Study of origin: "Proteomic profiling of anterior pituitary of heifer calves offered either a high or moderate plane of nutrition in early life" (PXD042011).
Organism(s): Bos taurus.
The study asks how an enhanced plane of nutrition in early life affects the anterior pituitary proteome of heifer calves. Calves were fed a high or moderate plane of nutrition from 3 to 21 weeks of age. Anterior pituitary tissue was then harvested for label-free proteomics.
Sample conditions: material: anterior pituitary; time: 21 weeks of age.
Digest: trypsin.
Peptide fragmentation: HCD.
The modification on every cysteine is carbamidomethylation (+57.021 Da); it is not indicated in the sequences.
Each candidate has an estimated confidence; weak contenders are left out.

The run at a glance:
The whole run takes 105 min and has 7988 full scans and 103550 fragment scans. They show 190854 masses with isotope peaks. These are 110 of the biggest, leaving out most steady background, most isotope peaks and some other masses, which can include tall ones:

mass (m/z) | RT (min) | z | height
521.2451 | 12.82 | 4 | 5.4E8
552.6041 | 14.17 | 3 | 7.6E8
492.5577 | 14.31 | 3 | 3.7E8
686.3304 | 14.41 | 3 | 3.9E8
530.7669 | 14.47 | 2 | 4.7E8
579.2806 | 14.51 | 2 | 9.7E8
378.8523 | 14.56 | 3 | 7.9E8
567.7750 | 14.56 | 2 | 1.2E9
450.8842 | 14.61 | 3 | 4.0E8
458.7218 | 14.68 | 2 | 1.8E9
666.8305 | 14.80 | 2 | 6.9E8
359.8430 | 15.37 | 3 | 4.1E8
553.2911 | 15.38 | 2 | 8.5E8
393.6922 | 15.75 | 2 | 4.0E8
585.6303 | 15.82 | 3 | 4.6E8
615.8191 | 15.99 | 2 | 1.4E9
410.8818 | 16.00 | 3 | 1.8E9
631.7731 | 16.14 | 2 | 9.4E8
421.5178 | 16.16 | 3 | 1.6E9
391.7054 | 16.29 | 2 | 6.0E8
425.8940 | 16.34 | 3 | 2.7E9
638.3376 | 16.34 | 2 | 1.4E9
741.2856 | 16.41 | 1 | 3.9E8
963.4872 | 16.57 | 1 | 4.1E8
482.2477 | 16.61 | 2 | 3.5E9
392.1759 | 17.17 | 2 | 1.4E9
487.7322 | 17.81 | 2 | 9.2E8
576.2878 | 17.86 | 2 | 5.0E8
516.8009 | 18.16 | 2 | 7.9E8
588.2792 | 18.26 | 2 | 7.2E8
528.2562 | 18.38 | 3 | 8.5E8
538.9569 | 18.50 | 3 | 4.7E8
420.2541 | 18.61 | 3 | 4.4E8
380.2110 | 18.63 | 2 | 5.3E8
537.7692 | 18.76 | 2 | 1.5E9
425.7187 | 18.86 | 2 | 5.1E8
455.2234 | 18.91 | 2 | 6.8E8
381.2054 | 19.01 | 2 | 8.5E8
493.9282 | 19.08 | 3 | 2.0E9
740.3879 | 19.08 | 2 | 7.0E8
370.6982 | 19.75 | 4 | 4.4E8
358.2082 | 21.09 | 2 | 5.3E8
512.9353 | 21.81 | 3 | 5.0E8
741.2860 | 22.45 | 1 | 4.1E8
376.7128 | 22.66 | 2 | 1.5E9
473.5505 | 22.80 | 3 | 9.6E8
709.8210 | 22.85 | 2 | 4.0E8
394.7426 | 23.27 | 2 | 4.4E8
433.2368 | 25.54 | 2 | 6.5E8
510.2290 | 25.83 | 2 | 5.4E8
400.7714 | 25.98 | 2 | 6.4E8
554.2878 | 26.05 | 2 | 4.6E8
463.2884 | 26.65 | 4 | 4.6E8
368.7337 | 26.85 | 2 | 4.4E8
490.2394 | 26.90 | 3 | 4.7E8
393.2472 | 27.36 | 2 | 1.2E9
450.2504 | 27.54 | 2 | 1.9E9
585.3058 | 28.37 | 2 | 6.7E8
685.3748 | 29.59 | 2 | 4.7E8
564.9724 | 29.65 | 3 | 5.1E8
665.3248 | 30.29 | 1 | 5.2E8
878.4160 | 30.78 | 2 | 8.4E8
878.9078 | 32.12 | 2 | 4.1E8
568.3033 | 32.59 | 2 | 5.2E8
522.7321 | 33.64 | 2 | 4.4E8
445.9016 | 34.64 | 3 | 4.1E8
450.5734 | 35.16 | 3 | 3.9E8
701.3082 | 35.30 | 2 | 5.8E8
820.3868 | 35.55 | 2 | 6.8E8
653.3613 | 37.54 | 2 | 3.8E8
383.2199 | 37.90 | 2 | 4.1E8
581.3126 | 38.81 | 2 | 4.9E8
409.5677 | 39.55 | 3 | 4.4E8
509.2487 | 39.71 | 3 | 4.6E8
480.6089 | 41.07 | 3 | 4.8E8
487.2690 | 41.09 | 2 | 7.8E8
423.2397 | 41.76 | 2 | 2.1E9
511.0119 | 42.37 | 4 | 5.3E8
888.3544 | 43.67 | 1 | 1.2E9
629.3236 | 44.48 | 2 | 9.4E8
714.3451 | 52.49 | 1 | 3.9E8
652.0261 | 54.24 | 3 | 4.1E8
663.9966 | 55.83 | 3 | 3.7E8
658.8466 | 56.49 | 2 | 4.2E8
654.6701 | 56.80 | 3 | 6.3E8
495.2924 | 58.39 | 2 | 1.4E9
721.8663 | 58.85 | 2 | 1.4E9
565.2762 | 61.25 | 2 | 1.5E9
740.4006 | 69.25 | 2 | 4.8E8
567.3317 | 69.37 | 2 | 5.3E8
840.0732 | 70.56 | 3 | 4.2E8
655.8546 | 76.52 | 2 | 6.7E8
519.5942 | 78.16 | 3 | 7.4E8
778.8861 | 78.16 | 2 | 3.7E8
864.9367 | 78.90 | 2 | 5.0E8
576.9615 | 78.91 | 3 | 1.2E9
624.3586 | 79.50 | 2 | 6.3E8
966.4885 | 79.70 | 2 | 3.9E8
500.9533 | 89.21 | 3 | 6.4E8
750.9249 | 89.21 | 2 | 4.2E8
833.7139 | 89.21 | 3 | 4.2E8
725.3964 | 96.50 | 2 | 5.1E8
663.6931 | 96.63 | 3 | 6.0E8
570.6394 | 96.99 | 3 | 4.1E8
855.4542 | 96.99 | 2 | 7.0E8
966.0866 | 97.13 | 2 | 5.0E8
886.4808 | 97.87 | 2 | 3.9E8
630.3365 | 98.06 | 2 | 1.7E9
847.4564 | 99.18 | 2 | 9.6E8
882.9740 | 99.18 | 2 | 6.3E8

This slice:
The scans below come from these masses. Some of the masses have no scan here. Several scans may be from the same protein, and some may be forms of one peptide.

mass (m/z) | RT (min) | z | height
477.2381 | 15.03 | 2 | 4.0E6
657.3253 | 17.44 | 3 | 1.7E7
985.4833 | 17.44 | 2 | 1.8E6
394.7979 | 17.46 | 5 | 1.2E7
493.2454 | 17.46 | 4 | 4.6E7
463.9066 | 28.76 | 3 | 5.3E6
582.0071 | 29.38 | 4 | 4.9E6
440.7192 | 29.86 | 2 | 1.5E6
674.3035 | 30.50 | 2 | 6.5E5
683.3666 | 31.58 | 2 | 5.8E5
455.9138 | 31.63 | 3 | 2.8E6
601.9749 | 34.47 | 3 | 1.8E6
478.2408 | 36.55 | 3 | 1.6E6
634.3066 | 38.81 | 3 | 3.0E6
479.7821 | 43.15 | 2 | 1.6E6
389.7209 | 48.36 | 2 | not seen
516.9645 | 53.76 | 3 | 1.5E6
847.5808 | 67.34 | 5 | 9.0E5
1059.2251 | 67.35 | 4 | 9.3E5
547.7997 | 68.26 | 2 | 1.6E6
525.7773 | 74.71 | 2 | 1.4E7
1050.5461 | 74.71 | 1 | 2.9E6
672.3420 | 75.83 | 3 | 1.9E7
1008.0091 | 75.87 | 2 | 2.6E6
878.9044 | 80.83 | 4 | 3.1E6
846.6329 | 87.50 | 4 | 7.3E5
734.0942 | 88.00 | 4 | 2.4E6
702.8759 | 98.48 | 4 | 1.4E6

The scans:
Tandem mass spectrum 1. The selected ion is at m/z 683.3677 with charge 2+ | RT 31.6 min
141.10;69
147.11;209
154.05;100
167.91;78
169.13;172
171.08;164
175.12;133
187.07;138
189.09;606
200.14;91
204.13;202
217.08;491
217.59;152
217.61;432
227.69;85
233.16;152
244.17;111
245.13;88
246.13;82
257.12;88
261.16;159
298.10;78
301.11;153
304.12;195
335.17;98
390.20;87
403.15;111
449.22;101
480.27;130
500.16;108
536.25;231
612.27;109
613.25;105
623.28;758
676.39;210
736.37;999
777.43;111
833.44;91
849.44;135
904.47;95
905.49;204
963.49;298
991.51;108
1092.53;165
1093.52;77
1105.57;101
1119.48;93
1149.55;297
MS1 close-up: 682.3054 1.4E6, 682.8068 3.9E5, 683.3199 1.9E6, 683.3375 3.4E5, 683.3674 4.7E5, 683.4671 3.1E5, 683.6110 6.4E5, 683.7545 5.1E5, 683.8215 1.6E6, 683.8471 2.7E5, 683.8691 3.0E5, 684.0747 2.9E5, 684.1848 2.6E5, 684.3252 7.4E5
Candidate: LFAEGATPVPHAR (90%)
From: Nicotinate-nucleotide pyrophosphorylase [carboxylating] (QPRT, Q3T063)
Annotated peaks:
676.39: y6
905.49: y9
261.16: b2
233.16: a2
175.12: y1
480.27: y4
777.43: y7
1105.57: y11
Further peaks fit a co-eluting peptide: SEGENIISSNMGK, charge 2, m/z 683.32; its peaks: y1 147.11, y2 204.13, b2 217.08, y3 335.17, b4 403.15, y5 536.25, y6 623.28, y7 736.37, y9 963.49, y10 1092.53, y11 1149.55

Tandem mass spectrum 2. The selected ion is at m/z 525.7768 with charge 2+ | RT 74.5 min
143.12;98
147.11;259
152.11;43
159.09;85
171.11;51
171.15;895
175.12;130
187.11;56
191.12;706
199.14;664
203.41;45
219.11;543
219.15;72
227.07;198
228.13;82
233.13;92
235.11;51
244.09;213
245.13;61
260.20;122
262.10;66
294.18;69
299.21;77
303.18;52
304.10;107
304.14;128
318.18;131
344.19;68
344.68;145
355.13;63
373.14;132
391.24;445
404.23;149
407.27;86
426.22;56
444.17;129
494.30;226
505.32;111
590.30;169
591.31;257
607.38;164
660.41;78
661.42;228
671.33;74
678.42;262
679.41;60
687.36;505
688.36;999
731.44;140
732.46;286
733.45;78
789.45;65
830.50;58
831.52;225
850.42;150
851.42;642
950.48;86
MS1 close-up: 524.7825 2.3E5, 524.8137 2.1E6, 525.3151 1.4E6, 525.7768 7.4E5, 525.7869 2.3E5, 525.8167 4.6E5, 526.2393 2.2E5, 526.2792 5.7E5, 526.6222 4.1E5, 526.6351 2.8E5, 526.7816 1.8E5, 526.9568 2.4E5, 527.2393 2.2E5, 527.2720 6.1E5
Candidate: (ac)-SDQALSFLK (99%)
From: ADP/ATP translocase 1 (SLC25A4, P02722)
Annotated peaks:
678.42: y6
147.11: y1
494.30: y4
227.07: b2-H2O
607.38: y5
373.14: b3
444.17: b4
260.20: y2
407.27: y3
660.41: y6-H2O
789.45: y7-NH3
355.13: b3-H2O

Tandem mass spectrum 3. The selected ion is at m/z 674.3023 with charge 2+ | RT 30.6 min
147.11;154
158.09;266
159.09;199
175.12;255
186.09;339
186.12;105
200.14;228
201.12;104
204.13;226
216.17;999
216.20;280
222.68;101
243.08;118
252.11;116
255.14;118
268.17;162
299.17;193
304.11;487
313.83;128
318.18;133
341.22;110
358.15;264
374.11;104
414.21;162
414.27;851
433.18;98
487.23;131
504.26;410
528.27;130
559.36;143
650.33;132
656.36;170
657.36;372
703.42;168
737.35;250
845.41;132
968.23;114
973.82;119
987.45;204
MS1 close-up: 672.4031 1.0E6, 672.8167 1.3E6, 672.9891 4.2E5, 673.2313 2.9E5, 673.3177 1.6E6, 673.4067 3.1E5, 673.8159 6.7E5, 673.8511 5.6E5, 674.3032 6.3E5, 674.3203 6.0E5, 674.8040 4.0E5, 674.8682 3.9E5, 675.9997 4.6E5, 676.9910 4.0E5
Candidate: LSCSYSGFSSPR (85%)
From: Junctional adhesion molecule A (F11R, Q9XT56)
Annotated peaks:
158.09: y1-NH3
175.12: y1
737.35: y7
987.45: y9
650.33: y6
255.14: y2-NH3
201.12: b2

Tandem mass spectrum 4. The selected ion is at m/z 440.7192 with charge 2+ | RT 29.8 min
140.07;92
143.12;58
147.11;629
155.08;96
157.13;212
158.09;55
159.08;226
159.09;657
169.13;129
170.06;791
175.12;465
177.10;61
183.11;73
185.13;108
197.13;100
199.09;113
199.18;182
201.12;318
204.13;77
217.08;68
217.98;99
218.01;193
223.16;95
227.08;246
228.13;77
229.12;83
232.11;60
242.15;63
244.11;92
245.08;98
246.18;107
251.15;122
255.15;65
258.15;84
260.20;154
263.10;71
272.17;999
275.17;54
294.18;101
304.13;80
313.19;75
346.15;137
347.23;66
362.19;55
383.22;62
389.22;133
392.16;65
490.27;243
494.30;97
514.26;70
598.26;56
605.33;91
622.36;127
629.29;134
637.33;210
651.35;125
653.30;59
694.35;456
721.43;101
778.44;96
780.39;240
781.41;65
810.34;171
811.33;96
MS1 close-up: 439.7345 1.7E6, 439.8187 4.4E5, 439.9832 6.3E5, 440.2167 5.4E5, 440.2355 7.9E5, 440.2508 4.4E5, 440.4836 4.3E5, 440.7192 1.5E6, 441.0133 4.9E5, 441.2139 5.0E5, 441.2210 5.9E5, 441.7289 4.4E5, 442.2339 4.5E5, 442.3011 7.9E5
Candidate: WGFTGGQK (99%)
From: UDP-glucose ceramide glucosyltransferase-like 1 (UGGT1, A0AAA9TE87)
Annotated peaks:
159.09: imm. W
147.11: y1
694.35: y7
490.27: y5
637.33: y6
389.22: y4
244.11: b2
258.15: y2-NH3
275.17: y2
Further peaks fit a co-eluting peptide: TGVQFTVK, charge 2, m/z 440.25; its peaks: b2 159.08, y2 246.18, y3 347.23, y4 494.30, y5 622.36, y6 721.43

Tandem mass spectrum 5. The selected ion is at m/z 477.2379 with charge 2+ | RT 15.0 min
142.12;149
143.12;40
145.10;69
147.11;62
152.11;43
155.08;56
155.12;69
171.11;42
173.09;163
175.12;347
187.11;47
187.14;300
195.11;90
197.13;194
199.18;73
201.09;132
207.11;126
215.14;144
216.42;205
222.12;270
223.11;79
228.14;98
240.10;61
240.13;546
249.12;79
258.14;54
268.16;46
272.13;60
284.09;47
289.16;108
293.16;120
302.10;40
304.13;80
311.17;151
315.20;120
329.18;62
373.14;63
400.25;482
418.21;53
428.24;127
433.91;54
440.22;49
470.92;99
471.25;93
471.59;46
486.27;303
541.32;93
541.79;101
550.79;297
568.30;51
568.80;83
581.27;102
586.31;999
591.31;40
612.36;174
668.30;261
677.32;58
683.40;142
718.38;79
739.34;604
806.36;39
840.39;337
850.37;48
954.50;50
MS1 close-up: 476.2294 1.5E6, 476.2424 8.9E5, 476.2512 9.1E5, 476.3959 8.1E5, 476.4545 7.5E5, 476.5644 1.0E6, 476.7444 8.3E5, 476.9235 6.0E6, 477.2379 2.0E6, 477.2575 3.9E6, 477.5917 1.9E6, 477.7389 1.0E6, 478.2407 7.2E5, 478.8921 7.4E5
Candidate: ITASYENR (99%)
From: Junctional adhesion molecule A (F11R, Q9XT56)
Annotated peaks:
739.34: y6
175.12: y1
840.39: y7
187.14: a2
668.30: y5
197.13: b2-H2O
215.14: b2
289.16: y2
581.27: y4
418.21: y3
268.16: b3-H2O

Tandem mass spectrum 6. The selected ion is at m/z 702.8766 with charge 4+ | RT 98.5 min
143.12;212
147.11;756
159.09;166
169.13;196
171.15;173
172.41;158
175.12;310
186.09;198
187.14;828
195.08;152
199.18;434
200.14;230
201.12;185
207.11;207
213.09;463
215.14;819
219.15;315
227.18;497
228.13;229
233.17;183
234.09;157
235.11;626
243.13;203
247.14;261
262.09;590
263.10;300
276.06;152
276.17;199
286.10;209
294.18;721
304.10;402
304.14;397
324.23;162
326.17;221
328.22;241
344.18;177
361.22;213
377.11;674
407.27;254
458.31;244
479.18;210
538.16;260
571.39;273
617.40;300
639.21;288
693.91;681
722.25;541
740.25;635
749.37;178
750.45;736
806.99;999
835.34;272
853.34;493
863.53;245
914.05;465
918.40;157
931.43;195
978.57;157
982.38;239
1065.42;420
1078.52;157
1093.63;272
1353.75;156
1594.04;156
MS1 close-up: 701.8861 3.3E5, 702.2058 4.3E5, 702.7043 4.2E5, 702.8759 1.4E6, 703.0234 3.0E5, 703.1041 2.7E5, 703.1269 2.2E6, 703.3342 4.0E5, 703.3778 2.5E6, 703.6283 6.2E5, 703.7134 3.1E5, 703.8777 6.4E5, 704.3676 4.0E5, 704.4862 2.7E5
Candidate: TCDFDTLETLLLTASERPKPLLFK (99%)
From: UDP-glucose ceramide glucosyltransferase-like 1 (UGGT1, A0AAA9TE87)
Annotated peaks:
806.99: y14(2+)
187.14: internal TL-CO
215.14: internal TL
147.11: y1
750.45: y13(2+)
294.18: y2
693.91: y12(2+)
377.11: b3
740.25: b6
235.11: internal DF-CO
262.09: b2
722.25: b6-H2O
227.18: internal LL
853.34: b7
914.05: y16(2+)
199.18: internal LL-CO
1065.42: b9-H2O
263.10: internal DF
617.40: y5
639.21: b5
538.16: internal CDFD
407.27: y3
863.53: y15(2+)
328.22: internal TLL
982.38: b8
326.17: internal TLE-H2O
479.18: internal DFDT
243.13: internal LE
276.17: y2-H2O
344.18: internal TLE
324.23: internal PLL
234.09: a2
276.06: internal CD

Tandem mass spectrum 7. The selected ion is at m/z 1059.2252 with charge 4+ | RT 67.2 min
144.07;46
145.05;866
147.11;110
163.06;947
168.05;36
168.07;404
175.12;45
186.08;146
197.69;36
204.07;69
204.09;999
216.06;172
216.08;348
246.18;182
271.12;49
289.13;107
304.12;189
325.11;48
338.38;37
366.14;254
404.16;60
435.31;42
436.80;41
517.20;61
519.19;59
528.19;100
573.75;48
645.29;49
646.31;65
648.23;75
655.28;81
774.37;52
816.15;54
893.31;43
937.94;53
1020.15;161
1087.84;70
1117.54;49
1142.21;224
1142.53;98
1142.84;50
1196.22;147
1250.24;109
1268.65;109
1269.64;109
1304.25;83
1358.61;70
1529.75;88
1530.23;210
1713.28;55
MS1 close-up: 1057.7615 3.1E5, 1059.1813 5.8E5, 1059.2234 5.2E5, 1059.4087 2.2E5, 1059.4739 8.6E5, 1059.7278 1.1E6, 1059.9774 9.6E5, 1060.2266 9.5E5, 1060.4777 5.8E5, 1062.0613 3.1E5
Candidate: CKDDEFTHLYTLIVRPN(HexNAc2Hex6)NTYEVK (90%)
From: Calreticulin (CALR, P52193)
Annotated peaks:
204.09: ox HexNAc
168.07: ox HexNAc-2H2O
366.14: ox HexHexNAc
246.18: y2
1020.15: Y1(3+)
186.08: ox HexNAc-H2O
147.11: y1
289.13: b2
528.19: ox Hex2HexNAc
1529.75: Y1(2+)
655.28: b10(2+)
648.23: b5
1087.84: Y2(3+)
517.20: b8(2+)
404.16: b3
519.19: b4
816.15: Y2(4+)
271.12: b2-H2O
573.75: b9(2+)
144.07: ox HexNAc fragment

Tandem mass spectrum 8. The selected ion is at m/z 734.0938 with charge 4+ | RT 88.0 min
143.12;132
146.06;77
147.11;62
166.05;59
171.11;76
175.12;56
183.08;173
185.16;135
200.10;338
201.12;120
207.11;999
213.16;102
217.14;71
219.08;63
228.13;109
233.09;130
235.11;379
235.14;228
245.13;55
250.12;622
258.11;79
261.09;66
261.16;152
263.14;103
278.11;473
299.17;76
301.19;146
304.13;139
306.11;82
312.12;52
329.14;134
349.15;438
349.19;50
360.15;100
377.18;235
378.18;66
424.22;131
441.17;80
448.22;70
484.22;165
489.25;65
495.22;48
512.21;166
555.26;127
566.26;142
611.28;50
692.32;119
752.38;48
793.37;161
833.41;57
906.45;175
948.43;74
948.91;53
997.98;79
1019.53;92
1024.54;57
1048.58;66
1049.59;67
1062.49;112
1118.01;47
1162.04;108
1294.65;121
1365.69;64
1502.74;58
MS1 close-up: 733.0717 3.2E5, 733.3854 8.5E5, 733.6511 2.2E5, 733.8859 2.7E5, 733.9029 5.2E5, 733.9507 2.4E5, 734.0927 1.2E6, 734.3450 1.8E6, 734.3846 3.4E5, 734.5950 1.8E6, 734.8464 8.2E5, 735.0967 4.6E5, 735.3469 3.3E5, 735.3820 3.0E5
Candidate: AYNYVAQEVDDYHAFQILTHMYNK (99%)
From: UDP-glucose ceramide glucosyltransferase-like 1 (UGGT1, A0AAA9TE87)
Annotated peaks:
207.11: a2
250.12: internal YN-CO
278.11: internal YN
349.15: b3
235.11: b2
200.10: internal AQ
377.18: internal NYV
235.14: internal YV-CO
906.45: y7
512.21: b4
484.22: a4
793.37: y6
261.16: y2
329.14: internal AQE
143.12: internal VA-CO
424.22: y3
555.26: y4
1294.65: y10
692.32: y5
1062.49: y17(2+)
1162.04: y19(2+)
263.14: internal YV
1019.53: y8
441.17: internal YNY
258.11: internal QE
997.98: y16(2+)
171.11: internal VA
299.17: internal VAQ
948.43: y15(2+)
448.22: internal NYVA
1365.69: y11
147.11: y1
1502.74: y12
833.41: y13(2+)
948.91: b16-H2O(2+)
611.28: b5
1118.01: y18-NH3(2+)

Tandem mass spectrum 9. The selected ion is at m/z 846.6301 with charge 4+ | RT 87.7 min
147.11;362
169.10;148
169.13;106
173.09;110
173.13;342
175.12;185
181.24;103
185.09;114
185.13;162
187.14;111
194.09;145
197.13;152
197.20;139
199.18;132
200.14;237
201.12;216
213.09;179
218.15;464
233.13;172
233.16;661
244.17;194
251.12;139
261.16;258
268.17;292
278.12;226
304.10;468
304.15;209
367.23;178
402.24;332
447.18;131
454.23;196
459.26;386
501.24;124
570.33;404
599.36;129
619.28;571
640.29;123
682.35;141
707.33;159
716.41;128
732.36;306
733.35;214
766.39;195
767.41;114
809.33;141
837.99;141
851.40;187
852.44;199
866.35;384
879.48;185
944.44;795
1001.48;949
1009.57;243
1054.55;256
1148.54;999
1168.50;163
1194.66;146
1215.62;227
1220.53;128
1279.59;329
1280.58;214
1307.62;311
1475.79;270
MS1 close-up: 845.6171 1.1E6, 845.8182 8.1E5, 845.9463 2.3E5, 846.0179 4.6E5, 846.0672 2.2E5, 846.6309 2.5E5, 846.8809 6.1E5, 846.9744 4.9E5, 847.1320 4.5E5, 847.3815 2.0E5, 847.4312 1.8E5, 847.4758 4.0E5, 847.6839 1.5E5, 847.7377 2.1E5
Candidate: LFPAGLDQTDMHGDSEYNIMFGPDICGPGTK (90%)
From: Calreticulin (CALR, P52193)
Annotated peaks:
1148.54: y11
1001.48: y10
944.44: y9
233.16: a2
619.28: y6
459.26: y5
147.11: y1
402.24: y4
1279.59: y12
732.36: y7
261.16: b2
278.12: internal YN
454.23: internal PAGLD
213.09: internal PD
169.10: internal PA
599.36: b6
1220.53: b22(2+)
501.24: y10(2+)
640.29: y12(2+)
185.09: internal PD-CO

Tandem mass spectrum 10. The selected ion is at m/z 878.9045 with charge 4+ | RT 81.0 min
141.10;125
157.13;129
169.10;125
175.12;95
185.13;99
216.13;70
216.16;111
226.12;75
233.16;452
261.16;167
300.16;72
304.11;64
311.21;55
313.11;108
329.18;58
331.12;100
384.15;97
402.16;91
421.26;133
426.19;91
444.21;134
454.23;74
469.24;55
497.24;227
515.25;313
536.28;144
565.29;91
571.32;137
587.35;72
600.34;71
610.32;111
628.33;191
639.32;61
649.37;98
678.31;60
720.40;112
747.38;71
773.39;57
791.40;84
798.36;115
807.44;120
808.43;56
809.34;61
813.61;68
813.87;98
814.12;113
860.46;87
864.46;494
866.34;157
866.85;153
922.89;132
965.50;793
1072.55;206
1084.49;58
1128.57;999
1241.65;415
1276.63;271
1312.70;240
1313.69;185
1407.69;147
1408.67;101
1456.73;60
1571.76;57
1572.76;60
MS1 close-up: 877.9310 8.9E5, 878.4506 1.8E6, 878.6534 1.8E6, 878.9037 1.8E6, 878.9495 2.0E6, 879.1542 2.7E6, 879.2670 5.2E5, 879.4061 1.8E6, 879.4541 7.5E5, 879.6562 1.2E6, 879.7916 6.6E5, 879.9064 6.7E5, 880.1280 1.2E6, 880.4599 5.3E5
Candidate: LFPAGLDQTDMHGDSEYNIMFGPDICGPGTKK as its M+1 isotope (90%)
From: Calreticulin (CALR, P52193)
Annotated peaks:
233.16: a2
1276.63: y12
1072.55: y10
261.16: b2
565.29: y11(2+)
860.46: y8
587.35: y6
747.38: y7
813.61: y30(4+)
1084.49: y30(3+)

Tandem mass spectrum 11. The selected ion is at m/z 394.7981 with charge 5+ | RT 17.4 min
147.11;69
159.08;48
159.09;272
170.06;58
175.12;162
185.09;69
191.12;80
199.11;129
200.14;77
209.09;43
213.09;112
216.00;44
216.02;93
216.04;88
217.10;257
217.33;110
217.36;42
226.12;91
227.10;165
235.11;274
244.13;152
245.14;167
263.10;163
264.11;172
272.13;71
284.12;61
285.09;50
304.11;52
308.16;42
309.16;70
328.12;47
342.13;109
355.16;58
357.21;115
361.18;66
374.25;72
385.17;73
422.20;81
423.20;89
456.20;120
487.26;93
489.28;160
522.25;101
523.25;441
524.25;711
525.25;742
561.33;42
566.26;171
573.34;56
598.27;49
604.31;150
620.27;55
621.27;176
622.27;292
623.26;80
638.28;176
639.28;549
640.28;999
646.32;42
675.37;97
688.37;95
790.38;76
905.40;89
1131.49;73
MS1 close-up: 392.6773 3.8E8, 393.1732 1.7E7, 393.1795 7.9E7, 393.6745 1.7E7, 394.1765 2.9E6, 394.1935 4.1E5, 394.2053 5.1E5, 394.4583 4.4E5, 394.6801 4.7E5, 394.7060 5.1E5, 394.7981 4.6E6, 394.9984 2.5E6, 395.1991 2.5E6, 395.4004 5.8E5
Candidate: IKDPDAAKPEDWDDRAK (90%)
From: Calreticulin (CALR, P52193)
Annotated peaks:
159.09: imm. W
566.26: y9(2+)
245.14: y4(2+)
489.28: y4
604.31: y5
357.21: b3
905.40: y7
200.14: y2-H2O
790.38: y6
1131.49: y9
374.25: y3
147.11: y1

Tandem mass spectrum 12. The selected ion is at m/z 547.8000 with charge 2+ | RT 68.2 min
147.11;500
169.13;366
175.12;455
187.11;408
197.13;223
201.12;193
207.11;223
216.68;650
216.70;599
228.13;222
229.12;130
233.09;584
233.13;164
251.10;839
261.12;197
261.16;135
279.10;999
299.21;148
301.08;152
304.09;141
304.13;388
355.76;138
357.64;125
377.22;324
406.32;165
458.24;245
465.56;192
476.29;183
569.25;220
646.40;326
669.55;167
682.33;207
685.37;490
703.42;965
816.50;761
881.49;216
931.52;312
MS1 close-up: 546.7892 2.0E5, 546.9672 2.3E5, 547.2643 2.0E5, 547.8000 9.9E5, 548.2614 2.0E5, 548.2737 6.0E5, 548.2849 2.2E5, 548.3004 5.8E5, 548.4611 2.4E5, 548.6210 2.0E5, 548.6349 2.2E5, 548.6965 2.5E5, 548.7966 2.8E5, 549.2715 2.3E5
Candidate: YDLGGLVMVK (99%)
From: Nicotinate-nucleotide pyrophosphorylase [carboxylating] (QPRT, Q3T063)
Annotated peaks:
279.10: b2
703.42: y7
251.10: a2
816.50: y8
147.11: y1
646.40: y6
377.22: y3
931.52: y9
228.13: internal LGG
201.12: internal DL-CO
476.29: y4
229.12: internal DL

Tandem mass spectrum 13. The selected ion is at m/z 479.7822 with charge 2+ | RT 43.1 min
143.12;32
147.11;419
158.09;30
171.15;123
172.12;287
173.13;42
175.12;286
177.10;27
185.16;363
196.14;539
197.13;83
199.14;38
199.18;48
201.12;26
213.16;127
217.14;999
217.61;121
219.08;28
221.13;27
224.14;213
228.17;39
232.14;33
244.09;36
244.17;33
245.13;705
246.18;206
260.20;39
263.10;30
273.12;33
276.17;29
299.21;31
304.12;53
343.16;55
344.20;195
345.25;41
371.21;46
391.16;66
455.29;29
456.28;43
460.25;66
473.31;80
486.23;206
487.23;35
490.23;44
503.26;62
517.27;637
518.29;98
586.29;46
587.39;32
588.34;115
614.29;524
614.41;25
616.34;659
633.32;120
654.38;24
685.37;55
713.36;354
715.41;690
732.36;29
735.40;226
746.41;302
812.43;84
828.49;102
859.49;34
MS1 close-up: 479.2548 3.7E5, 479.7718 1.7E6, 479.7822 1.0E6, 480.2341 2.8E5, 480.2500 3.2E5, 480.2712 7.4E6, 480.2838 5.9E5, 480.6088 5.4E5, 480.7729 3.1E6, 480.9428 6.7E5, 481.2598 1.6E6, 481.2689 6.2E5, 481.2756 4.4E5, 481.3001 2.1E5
Candidate: VILDEITR (90%)
From: E3 ubiquitin-protein ligase RNF213 (LOC509283, A0A3Q1LV49)
Annotated peaks:
185.16: a2
746.41: y6
175.12: y1
213.16: b2
633.32: y5
518.29: y4
859.49: y7
158.09: y1-NH3

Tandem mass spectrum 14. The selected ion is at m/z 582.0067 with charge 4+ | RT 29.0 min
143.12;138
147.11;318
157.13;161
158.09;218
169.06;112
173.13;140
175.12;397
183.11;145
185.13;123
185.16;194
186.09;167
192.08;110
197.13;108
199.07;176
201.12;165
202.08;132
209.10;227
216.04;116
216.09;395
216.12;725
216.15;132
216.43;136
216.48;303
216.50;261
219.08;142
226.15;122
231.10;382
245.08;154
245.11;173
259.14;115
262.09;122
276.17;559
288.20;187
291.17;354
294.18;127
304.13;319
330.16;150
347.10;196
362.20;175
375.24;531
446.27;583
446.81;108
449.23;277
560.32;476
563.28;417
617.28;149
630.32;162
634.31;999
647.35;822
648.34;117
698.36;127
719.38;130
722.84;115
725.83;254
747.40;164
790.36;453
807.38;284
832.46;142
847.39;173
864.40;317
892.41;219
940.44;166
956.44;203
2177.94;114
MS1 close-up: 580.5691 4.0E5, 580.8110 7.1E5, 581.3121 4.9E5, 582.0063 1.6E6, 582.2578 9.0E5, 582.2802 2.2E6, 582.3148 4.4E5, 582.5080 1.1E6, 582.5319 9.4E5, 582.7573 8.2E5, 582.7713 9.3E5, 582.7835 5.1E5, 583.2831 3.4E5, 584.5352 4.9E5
Candidate: PKHEFSVDMTCEGCSNAVTR (99%)
From: Copper transport protein ATOX1 (ATOX1, Q3T0E0)
Annotated peaks:
647.35: y6
446.27: y4
276.17: y2
375.24: y3
560.32: y5
790.36: y7-NH3
175.12: y1
864.40: y8
807.38: y7
158.09: y1-NH3
347.10: internal CEG
847.39: y8-NH3
940.44: b8
630.32: y6-NH3
226.15: b2
259.14: y2-NH3
Further peaks fit a co-eluting peptide: RHAEQERDELADEIANSASGK, charge 4, m/z 582.28; its peaks: y1 147.11, y3 291.17, y4 362.20, y5 449.23, y6 563.28, y7 634.31, y8 747.40

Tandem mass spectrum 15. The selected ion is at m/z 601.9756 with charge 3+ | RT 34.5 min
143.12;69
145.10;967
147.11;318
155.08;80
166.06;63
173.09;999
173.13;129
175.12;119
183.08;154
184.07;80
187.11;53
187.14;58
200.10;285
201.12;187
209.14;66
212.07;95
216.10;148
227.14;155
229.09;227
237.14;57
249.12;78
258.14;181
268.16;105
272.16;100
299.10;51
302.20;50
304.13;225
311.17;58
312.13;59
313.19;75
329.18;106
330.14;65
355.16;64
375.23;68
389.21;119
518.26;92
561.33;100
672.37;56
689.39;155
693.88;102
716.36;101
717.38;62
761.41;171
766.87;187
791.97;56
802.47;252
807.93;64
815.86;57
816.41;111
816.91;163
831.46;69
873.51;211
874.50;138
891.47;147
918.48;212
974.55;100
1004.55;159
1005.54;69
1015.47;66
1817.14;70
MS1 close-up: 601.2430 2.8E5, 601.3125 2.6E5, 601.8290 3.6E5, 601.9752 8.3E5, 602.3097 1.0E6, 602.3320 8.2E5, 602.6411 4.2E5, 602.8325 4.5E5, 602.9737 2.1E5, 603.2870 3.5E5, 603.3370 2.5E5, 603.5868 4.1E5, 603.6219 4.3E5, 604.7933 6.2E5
Candidate: TAVTSELRAEVEENQK (90%)
From: UDP-glucose ceramide glucosyltransferase-like 1 (UGGT1, A0AAA9TE87)
Annotated peaks:
173.09: b2
145.10: a2
147.11: y1
766.87: y13(2+)
258.14: y2-NH3
816.91: y14(2+) 13C
389.21: y3
816.41: y14(2+)
716.36: y12(2+)
272.16: b3
518.26: y4
155.08: b2-H2O

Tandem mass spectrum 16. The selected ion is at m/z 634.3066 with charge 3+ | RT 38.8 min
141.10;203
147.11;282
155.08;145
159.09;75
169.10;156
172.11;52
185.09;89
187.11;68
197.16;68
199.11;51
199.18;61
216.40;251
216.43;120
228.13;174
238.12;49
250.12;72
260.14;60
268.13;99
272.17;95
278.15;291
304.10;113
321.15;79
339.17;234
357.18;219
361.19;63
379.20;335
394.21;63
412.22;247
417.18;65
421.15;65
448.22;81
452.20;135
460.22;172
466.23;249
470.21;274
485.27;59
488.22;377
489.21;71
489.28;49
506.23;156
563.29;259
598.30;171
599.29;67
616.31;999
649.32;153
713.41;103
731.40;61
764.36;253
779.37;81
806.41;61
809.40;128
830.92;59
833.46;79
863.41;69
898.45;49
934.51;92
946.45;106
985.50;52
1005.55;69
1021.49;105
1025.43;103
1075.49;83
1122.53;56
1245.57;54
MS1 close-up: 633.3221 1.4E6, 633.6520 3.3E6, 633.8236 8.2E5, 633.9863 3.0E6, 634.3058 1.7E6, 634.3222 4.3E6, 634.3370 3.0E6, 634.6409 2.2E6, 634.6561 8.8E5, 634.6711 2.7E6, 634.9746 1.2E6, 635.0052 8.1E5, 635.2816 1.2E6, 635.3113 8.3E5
Candidate: KGADIMYTGTVDCWRK (99%)
From: ADP/ATP translocase 1 (SLC25A4, P02722)
Annotated peaks:
616.31: b6
147.11: y1
764.36: y5
357.18: internal GADI
460.22: b9-H2O(2+)
598.30: b6-H2O
169.10: b2-NH3
649.32: y4
946.45: y7-H2O
1021.49: y8
779.37: b7
159.09: imm. W
863.41: y6
599.29: b6-NH3
485.27: b5
1122.53: y9
489.28: y3

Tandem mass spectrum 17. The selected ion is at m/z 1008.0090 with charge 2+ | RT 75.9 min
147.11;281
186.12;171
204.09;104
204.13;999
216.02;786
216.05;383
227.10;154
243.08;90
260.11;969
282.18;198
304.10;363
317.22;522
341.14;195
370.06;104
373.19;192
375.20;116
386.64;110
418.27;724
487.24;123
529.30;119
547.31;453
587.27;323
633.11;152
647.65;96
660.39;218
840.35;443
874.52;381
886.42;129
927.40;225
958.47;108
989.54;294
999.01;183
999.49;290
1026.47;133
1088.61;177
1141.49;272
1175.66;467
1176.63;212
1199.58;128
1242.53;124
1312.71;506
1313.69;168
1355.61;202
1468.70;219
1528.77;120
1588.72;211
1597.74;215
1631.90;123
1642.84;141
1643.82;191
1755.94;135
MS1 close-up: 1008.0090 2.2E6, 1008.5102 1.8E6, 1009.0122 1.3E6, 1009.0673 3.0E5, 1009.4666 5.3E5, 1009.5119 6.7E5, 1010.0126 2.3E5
Candidate: VCINSEHSVDTLLETLGK (99%)
From: Copper transport protein ATOX1 (ATOX1, Q3T0E0)
Annotated peaks:
204.13: y2
260.11: b2
418.27: y4
317.22: y3
1312.71: y12
1175.66: y11
547.31: y5
840.35: b7
874.52: y8
989.54: y9
999.49: precursor-NH3(2+)
147.11: y1
1141.49: b10
927.40: b8
1468.70: b13
660.39: y6
1597.74: b14
1355.61: b12
373.19: b3
999.01: precursor-H2O(2+)
1088.61: y10
186.12: y2-H2O
1642.84: y15
1755.94: y16
1026.47: b9
1242.53: b11
487.24: b4
1528.77: y14
529.30: y5-H2O
958.47: y17(2+)

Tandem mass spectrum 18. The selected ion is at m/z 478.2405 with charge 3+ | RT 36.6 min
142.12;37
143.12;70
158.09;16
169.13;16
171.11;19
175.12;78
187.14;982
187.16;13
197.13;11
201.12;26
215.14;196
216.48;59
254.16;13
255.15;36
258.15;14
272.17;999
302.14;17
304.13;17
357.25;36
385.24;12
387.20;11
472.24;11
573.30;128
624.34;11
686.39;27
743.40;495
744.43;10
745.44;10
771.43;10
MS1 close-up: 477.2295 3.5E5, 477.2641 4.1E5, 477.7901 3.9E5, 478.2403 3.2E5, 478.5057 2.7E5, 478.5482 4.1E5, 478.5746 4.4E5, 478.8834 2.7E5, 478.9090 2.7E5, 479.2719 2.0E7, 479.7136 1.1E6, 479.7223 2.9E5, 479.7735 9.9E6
Candidate: ISGASELGPFSDPR (90%)
From: Runt-related transcription factor (RUNX2, A0A3Q1MKY5)
Annotated peaks:
272.17: y2
175.12: y1
255.15: y2-NH3
201.12: b2
158.09: y1-NH3
258.15: b3
472.24: precursor-H2O(3+)
387.20: y3

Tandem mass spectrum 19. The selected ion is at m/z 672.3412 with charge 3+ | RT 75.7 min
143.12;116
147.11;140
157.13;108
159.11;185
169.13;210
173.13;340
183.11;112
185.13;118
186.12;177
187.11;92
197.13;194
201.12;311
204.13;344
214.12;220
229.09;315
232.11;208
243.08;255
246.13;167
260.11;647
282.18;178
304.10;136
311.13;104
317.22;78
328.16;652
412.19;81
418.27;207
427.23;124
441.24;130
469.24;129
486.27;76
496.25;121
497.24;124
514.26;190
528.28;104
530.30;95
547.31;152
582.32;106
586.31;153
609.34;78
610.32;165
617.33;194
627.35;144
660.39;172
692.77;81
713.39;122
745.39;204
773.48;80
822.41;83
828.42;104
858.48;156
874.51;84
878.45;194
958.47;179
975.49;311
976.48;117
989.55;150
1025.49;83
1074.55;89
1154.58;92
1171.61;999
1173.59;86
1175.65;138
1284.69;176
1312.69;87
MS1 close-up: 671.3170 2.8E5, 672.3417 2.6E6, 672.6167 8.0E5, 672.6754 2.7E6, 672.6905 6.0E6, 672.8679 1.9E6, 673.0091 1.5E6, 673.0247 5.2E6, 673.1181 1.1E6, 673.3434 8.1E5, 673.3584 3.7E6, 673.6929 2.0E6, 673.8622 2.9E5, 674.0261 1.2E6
Same neutral mass as scan 17, at another charge and at about the same time. The peaks in common include scan 17's y4, y5, y6, y8, y9, y11, y12 and y17(2+).
Candidate: VCINSEHSVDTLLETLGK (99%)
From: Copper transport protein ATOX1 (ATOX1, Q3T0E0)
Annotated peaks:
260.11: b2
204.13: y2
201.12: y4-NH3(2+)
232.11: a2
418.27: y4
878.45: y16(2+)
159.11: y3(2+)
958.47: y17(2+)
186.12: y2-H2O
660.39: y6
547.31: y5
989.55: y9
147.11: y1
1175.65: y11
187.11: y2-NH3
1312.69: y12
874.51: y8
773.48: y7
317.22: y3
486.27: y9-H2O(2+)

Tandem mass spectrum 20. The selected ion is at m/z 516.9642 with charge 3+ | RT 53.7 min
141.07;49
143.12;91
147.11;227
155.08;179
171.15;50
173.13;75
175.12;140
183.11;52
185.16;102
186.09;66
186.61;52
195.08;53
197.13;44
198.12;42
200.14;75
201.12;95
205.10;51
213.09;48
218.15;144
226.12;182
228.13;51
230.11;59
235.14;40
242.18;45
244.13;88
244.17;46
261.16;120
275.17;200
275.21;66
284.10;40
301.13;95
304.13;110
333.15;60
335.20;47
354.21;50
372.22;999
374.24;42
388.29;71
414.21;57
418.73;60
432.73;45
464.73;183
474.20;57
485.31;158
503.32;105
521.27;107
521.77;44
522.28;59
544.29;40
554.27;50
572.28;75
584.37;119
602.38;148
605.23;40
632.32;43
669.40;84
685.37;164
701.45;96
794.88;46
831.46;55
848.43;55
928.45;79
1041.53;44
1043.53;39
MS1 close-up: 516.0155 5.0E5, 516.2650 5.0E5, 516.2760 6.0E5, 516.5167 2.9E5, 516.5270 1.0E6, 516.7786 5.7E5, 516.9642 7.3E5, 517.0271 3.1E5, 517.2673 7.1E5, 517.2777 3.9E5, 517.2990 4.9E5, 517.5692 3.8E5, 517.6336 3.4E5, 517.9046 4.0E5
Candidate: YHISALYVVDLKK (99%)
From: UDP-glucose ceramide glucosyltransferase-like 1 (UGGT1, A0AAA9TE87)
Annotated peaks:
147.11: y1
685.37: b6
485.31: y4-H2O
602.38: y5
584.37: y5-H2O
503.32: y4
701.45: y6
301.13: b2
572.28: b5
388.29: y3
275.21: y2
414.21: b3
848.43: b7
554.27: b5-H2O
544.29: a5

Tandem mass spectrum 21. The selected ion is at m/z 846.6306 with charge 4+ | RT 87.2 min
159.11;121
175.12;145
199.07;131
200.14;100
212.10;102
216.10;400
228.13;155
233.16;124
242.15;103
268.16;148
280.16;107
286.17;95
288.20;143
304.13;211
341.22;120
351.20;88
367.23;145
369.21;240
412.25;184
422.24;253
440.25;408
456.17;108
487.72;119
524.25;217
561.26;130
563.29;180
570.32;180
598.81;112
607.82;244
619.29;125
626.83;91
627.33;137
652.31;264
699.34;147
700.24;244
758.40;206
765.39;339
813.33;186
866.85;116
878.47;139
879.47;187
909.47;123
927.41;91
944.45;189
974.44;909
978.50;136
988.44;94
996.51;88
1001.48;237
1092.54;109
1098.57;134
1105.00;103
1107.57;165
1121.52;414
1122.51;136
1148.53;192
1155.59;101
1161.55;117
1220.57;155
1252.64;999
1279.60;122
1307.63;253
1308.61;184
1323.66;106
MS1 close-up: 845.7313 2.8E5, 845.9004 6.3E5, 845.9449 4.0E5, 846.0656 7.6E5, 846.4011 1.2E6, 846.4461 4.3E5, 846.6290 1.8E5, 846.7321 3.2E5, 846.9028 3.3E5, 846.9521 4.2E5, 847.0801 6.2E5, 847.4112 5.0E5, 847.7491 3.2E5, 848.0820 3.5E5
The same precursor as scan 9. The peaks in common include that scan's y6, y9, y10, y11 and y12.
Candidate: LFPAGLDQTDMHGDSEYNIMFGPDICGPGTK (60%)
From: Calreticulin (CALR, P52193), if the peptide is right
Annotated peaks:
1001.48: y10
1148.53: y11
944.45: y9
1308.61: b12-H2O
619.29: y6
233.16: a2
1279.60: y12
927.41: y9-NH3

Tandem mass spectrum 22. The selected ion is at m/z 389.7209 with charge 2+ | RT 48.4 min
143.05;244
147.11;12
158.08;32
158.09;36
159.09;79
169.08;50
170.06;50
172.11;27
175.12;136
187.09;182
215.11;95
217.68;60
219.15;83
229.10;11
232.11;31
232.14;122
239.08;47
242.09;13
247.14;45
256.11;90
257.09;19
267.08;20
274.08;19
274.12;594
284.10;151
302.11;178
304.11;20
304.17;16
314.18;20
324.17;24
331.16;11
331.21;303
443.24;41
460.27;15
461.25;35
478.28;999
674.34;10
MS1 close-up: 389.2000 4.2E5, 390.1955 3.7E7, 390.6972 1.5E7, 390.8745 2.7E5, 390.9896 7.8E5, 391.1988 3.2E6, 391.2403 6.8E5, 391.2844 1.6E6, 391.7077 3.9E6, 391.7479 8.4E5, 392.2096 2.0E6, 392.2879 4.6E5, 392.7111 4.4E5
Candidate: FVGRSGR (90%)
From: Runt-related transcription factor (RUNX2, A0A3Q1MKY5)
Annotated peaks:
175.12: y1
232.14: y2
215.11: y2-NH3
219.15: a2
247.14: b2
443.24: b4-NH3
158.09: y1-NH3
460.27: b4

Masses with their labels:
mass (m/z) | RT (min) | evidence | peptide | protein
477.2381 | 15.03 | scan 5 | ITASYENR | F11R
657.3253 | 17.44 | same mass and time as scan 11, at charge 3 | IKDPDAAKPEDWDDRAK | CALR
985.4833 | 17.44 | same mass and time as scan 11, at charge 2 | IKDPDAAKPEDWDDRAK | CALR
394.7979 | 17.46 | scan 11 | IKDPDAAKPEDWDDRAK | CALR
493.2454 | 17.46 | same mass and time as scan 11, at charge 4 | IKDPDAAKPEDWDDRAK | CALR
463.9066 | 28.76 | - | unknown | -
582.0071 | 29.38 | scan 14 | PKHEFSVDMTCEGCSNAVTR | ATOX1
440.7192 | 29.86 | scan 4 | WGFTGGQK | UGGT1
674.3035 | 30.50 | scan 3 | LSCSYSGFSSPR | F11R
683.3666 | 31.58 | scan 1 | LFAEGATPVPHAR | QPRT
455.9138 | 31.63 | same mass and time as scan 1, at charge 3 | LFAEGATPVPHAR | QPRT
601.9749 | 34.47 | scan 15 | TAVTSELRAEVEENQK | UGGT1
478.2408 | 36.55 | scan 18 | ISGASELGPFSDPR | RUNX2
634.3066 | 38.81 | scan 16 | KGADIMYTGTVDCWRK | SLC25A4
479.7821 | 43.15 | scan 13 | VILDEITR | E3 ubiquitin-protein ligase RNF213 (A0A3Q1LV49)
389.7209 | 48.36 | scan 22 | FVGRSGR | RUNX2
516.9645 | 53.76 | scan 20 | YHISALYVVDLKK | UGGT1
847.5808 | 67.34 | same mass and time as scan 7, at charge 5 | CKDDEFTHLYTLIVRPN(HexNAc2Hex6)NTYEVK | CALR
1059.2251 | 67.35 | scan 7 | CKDDEFTHLYTLIVRPN(HexNAc2Hex6)NTYEVK | CALR
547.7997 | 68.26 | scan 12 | YDLGGLVMVK | QPRT
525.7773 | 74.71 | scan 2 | (ac)-SDQALSFLK | SLC25A4
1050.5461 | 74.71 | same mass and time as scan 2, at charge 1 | (ac)-SDQALSFLK | SLC25A4
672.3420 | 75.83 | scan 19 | VCINSEHSVDTLLETLGK | ATOX1
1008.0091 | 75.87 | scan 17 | VCINSEHSVDTLLETLGK | ATOX1
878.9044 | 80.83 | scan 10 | LFPAGLDQTDMHGDSEYNIMFGPDICGPGTKK as its M+1 isotope | CALR
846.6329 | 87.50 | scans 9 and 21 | LFPAGLDQTDMHGDSEYNIMFGPDICGPGTK | CALR
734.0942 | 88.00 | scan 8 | AYNYVAQEVDDYHAFQILTHMYNK | UGGT1
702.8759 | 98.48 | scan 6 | TCDFDTLETLLLTASERPKPLLFK | UGGT1

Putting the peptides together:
- Scans 1 and 12: 2 peptides of Nicotinate-nucleotide pyrophosphorylase [carboxylating] (QPRT, Q3T063). These scans cover residues 162-171 and 285-297 of its 299 residues.
- Scans 2 and 16: 2 peptides of ADP/ATP translocase 1 (SLC25A4, P02722). These scans cover residues 2-10 and 245-260 of its 298 residues.
- Scans 3 and 5: 2 peptides of Junctional adhesion molecule A (F11R, Q9XT56). These scans cover residues 47-58 and 78-85 of its 298 residues.
- Scans 4, 6, 8, 15 and 20: 5 peptides of UDP-glucose ceramide glucosyltransferase-like 1 (UGGT1, A0AAA9TE87). These scans cover residues 158-181, 363-378, 554-577, 1248-1255 and 1423-1435 of its 1567 residues.
- Scans 7, 9, 10 and 11: 4 peptides of Calreticulin (CALR, P52193). These scans cover residues 112-143, 163-185 and 208-224 of its 417 residues. Scan 21 may belong here too.
- Scans 14, 17 and 19: 2 peptides of Copper transport protein ATOX1 (ATOX1, Q3T0E0). These scans cover residues 2-21 and 40-57 of its 68 residues.
- Scans 18 and 22: 2 peptides of Runt-related transcription factor (RUNX2, A0A3Q1MKY5). These scans cover residues 184-190 and 336-349 of its 496 residues.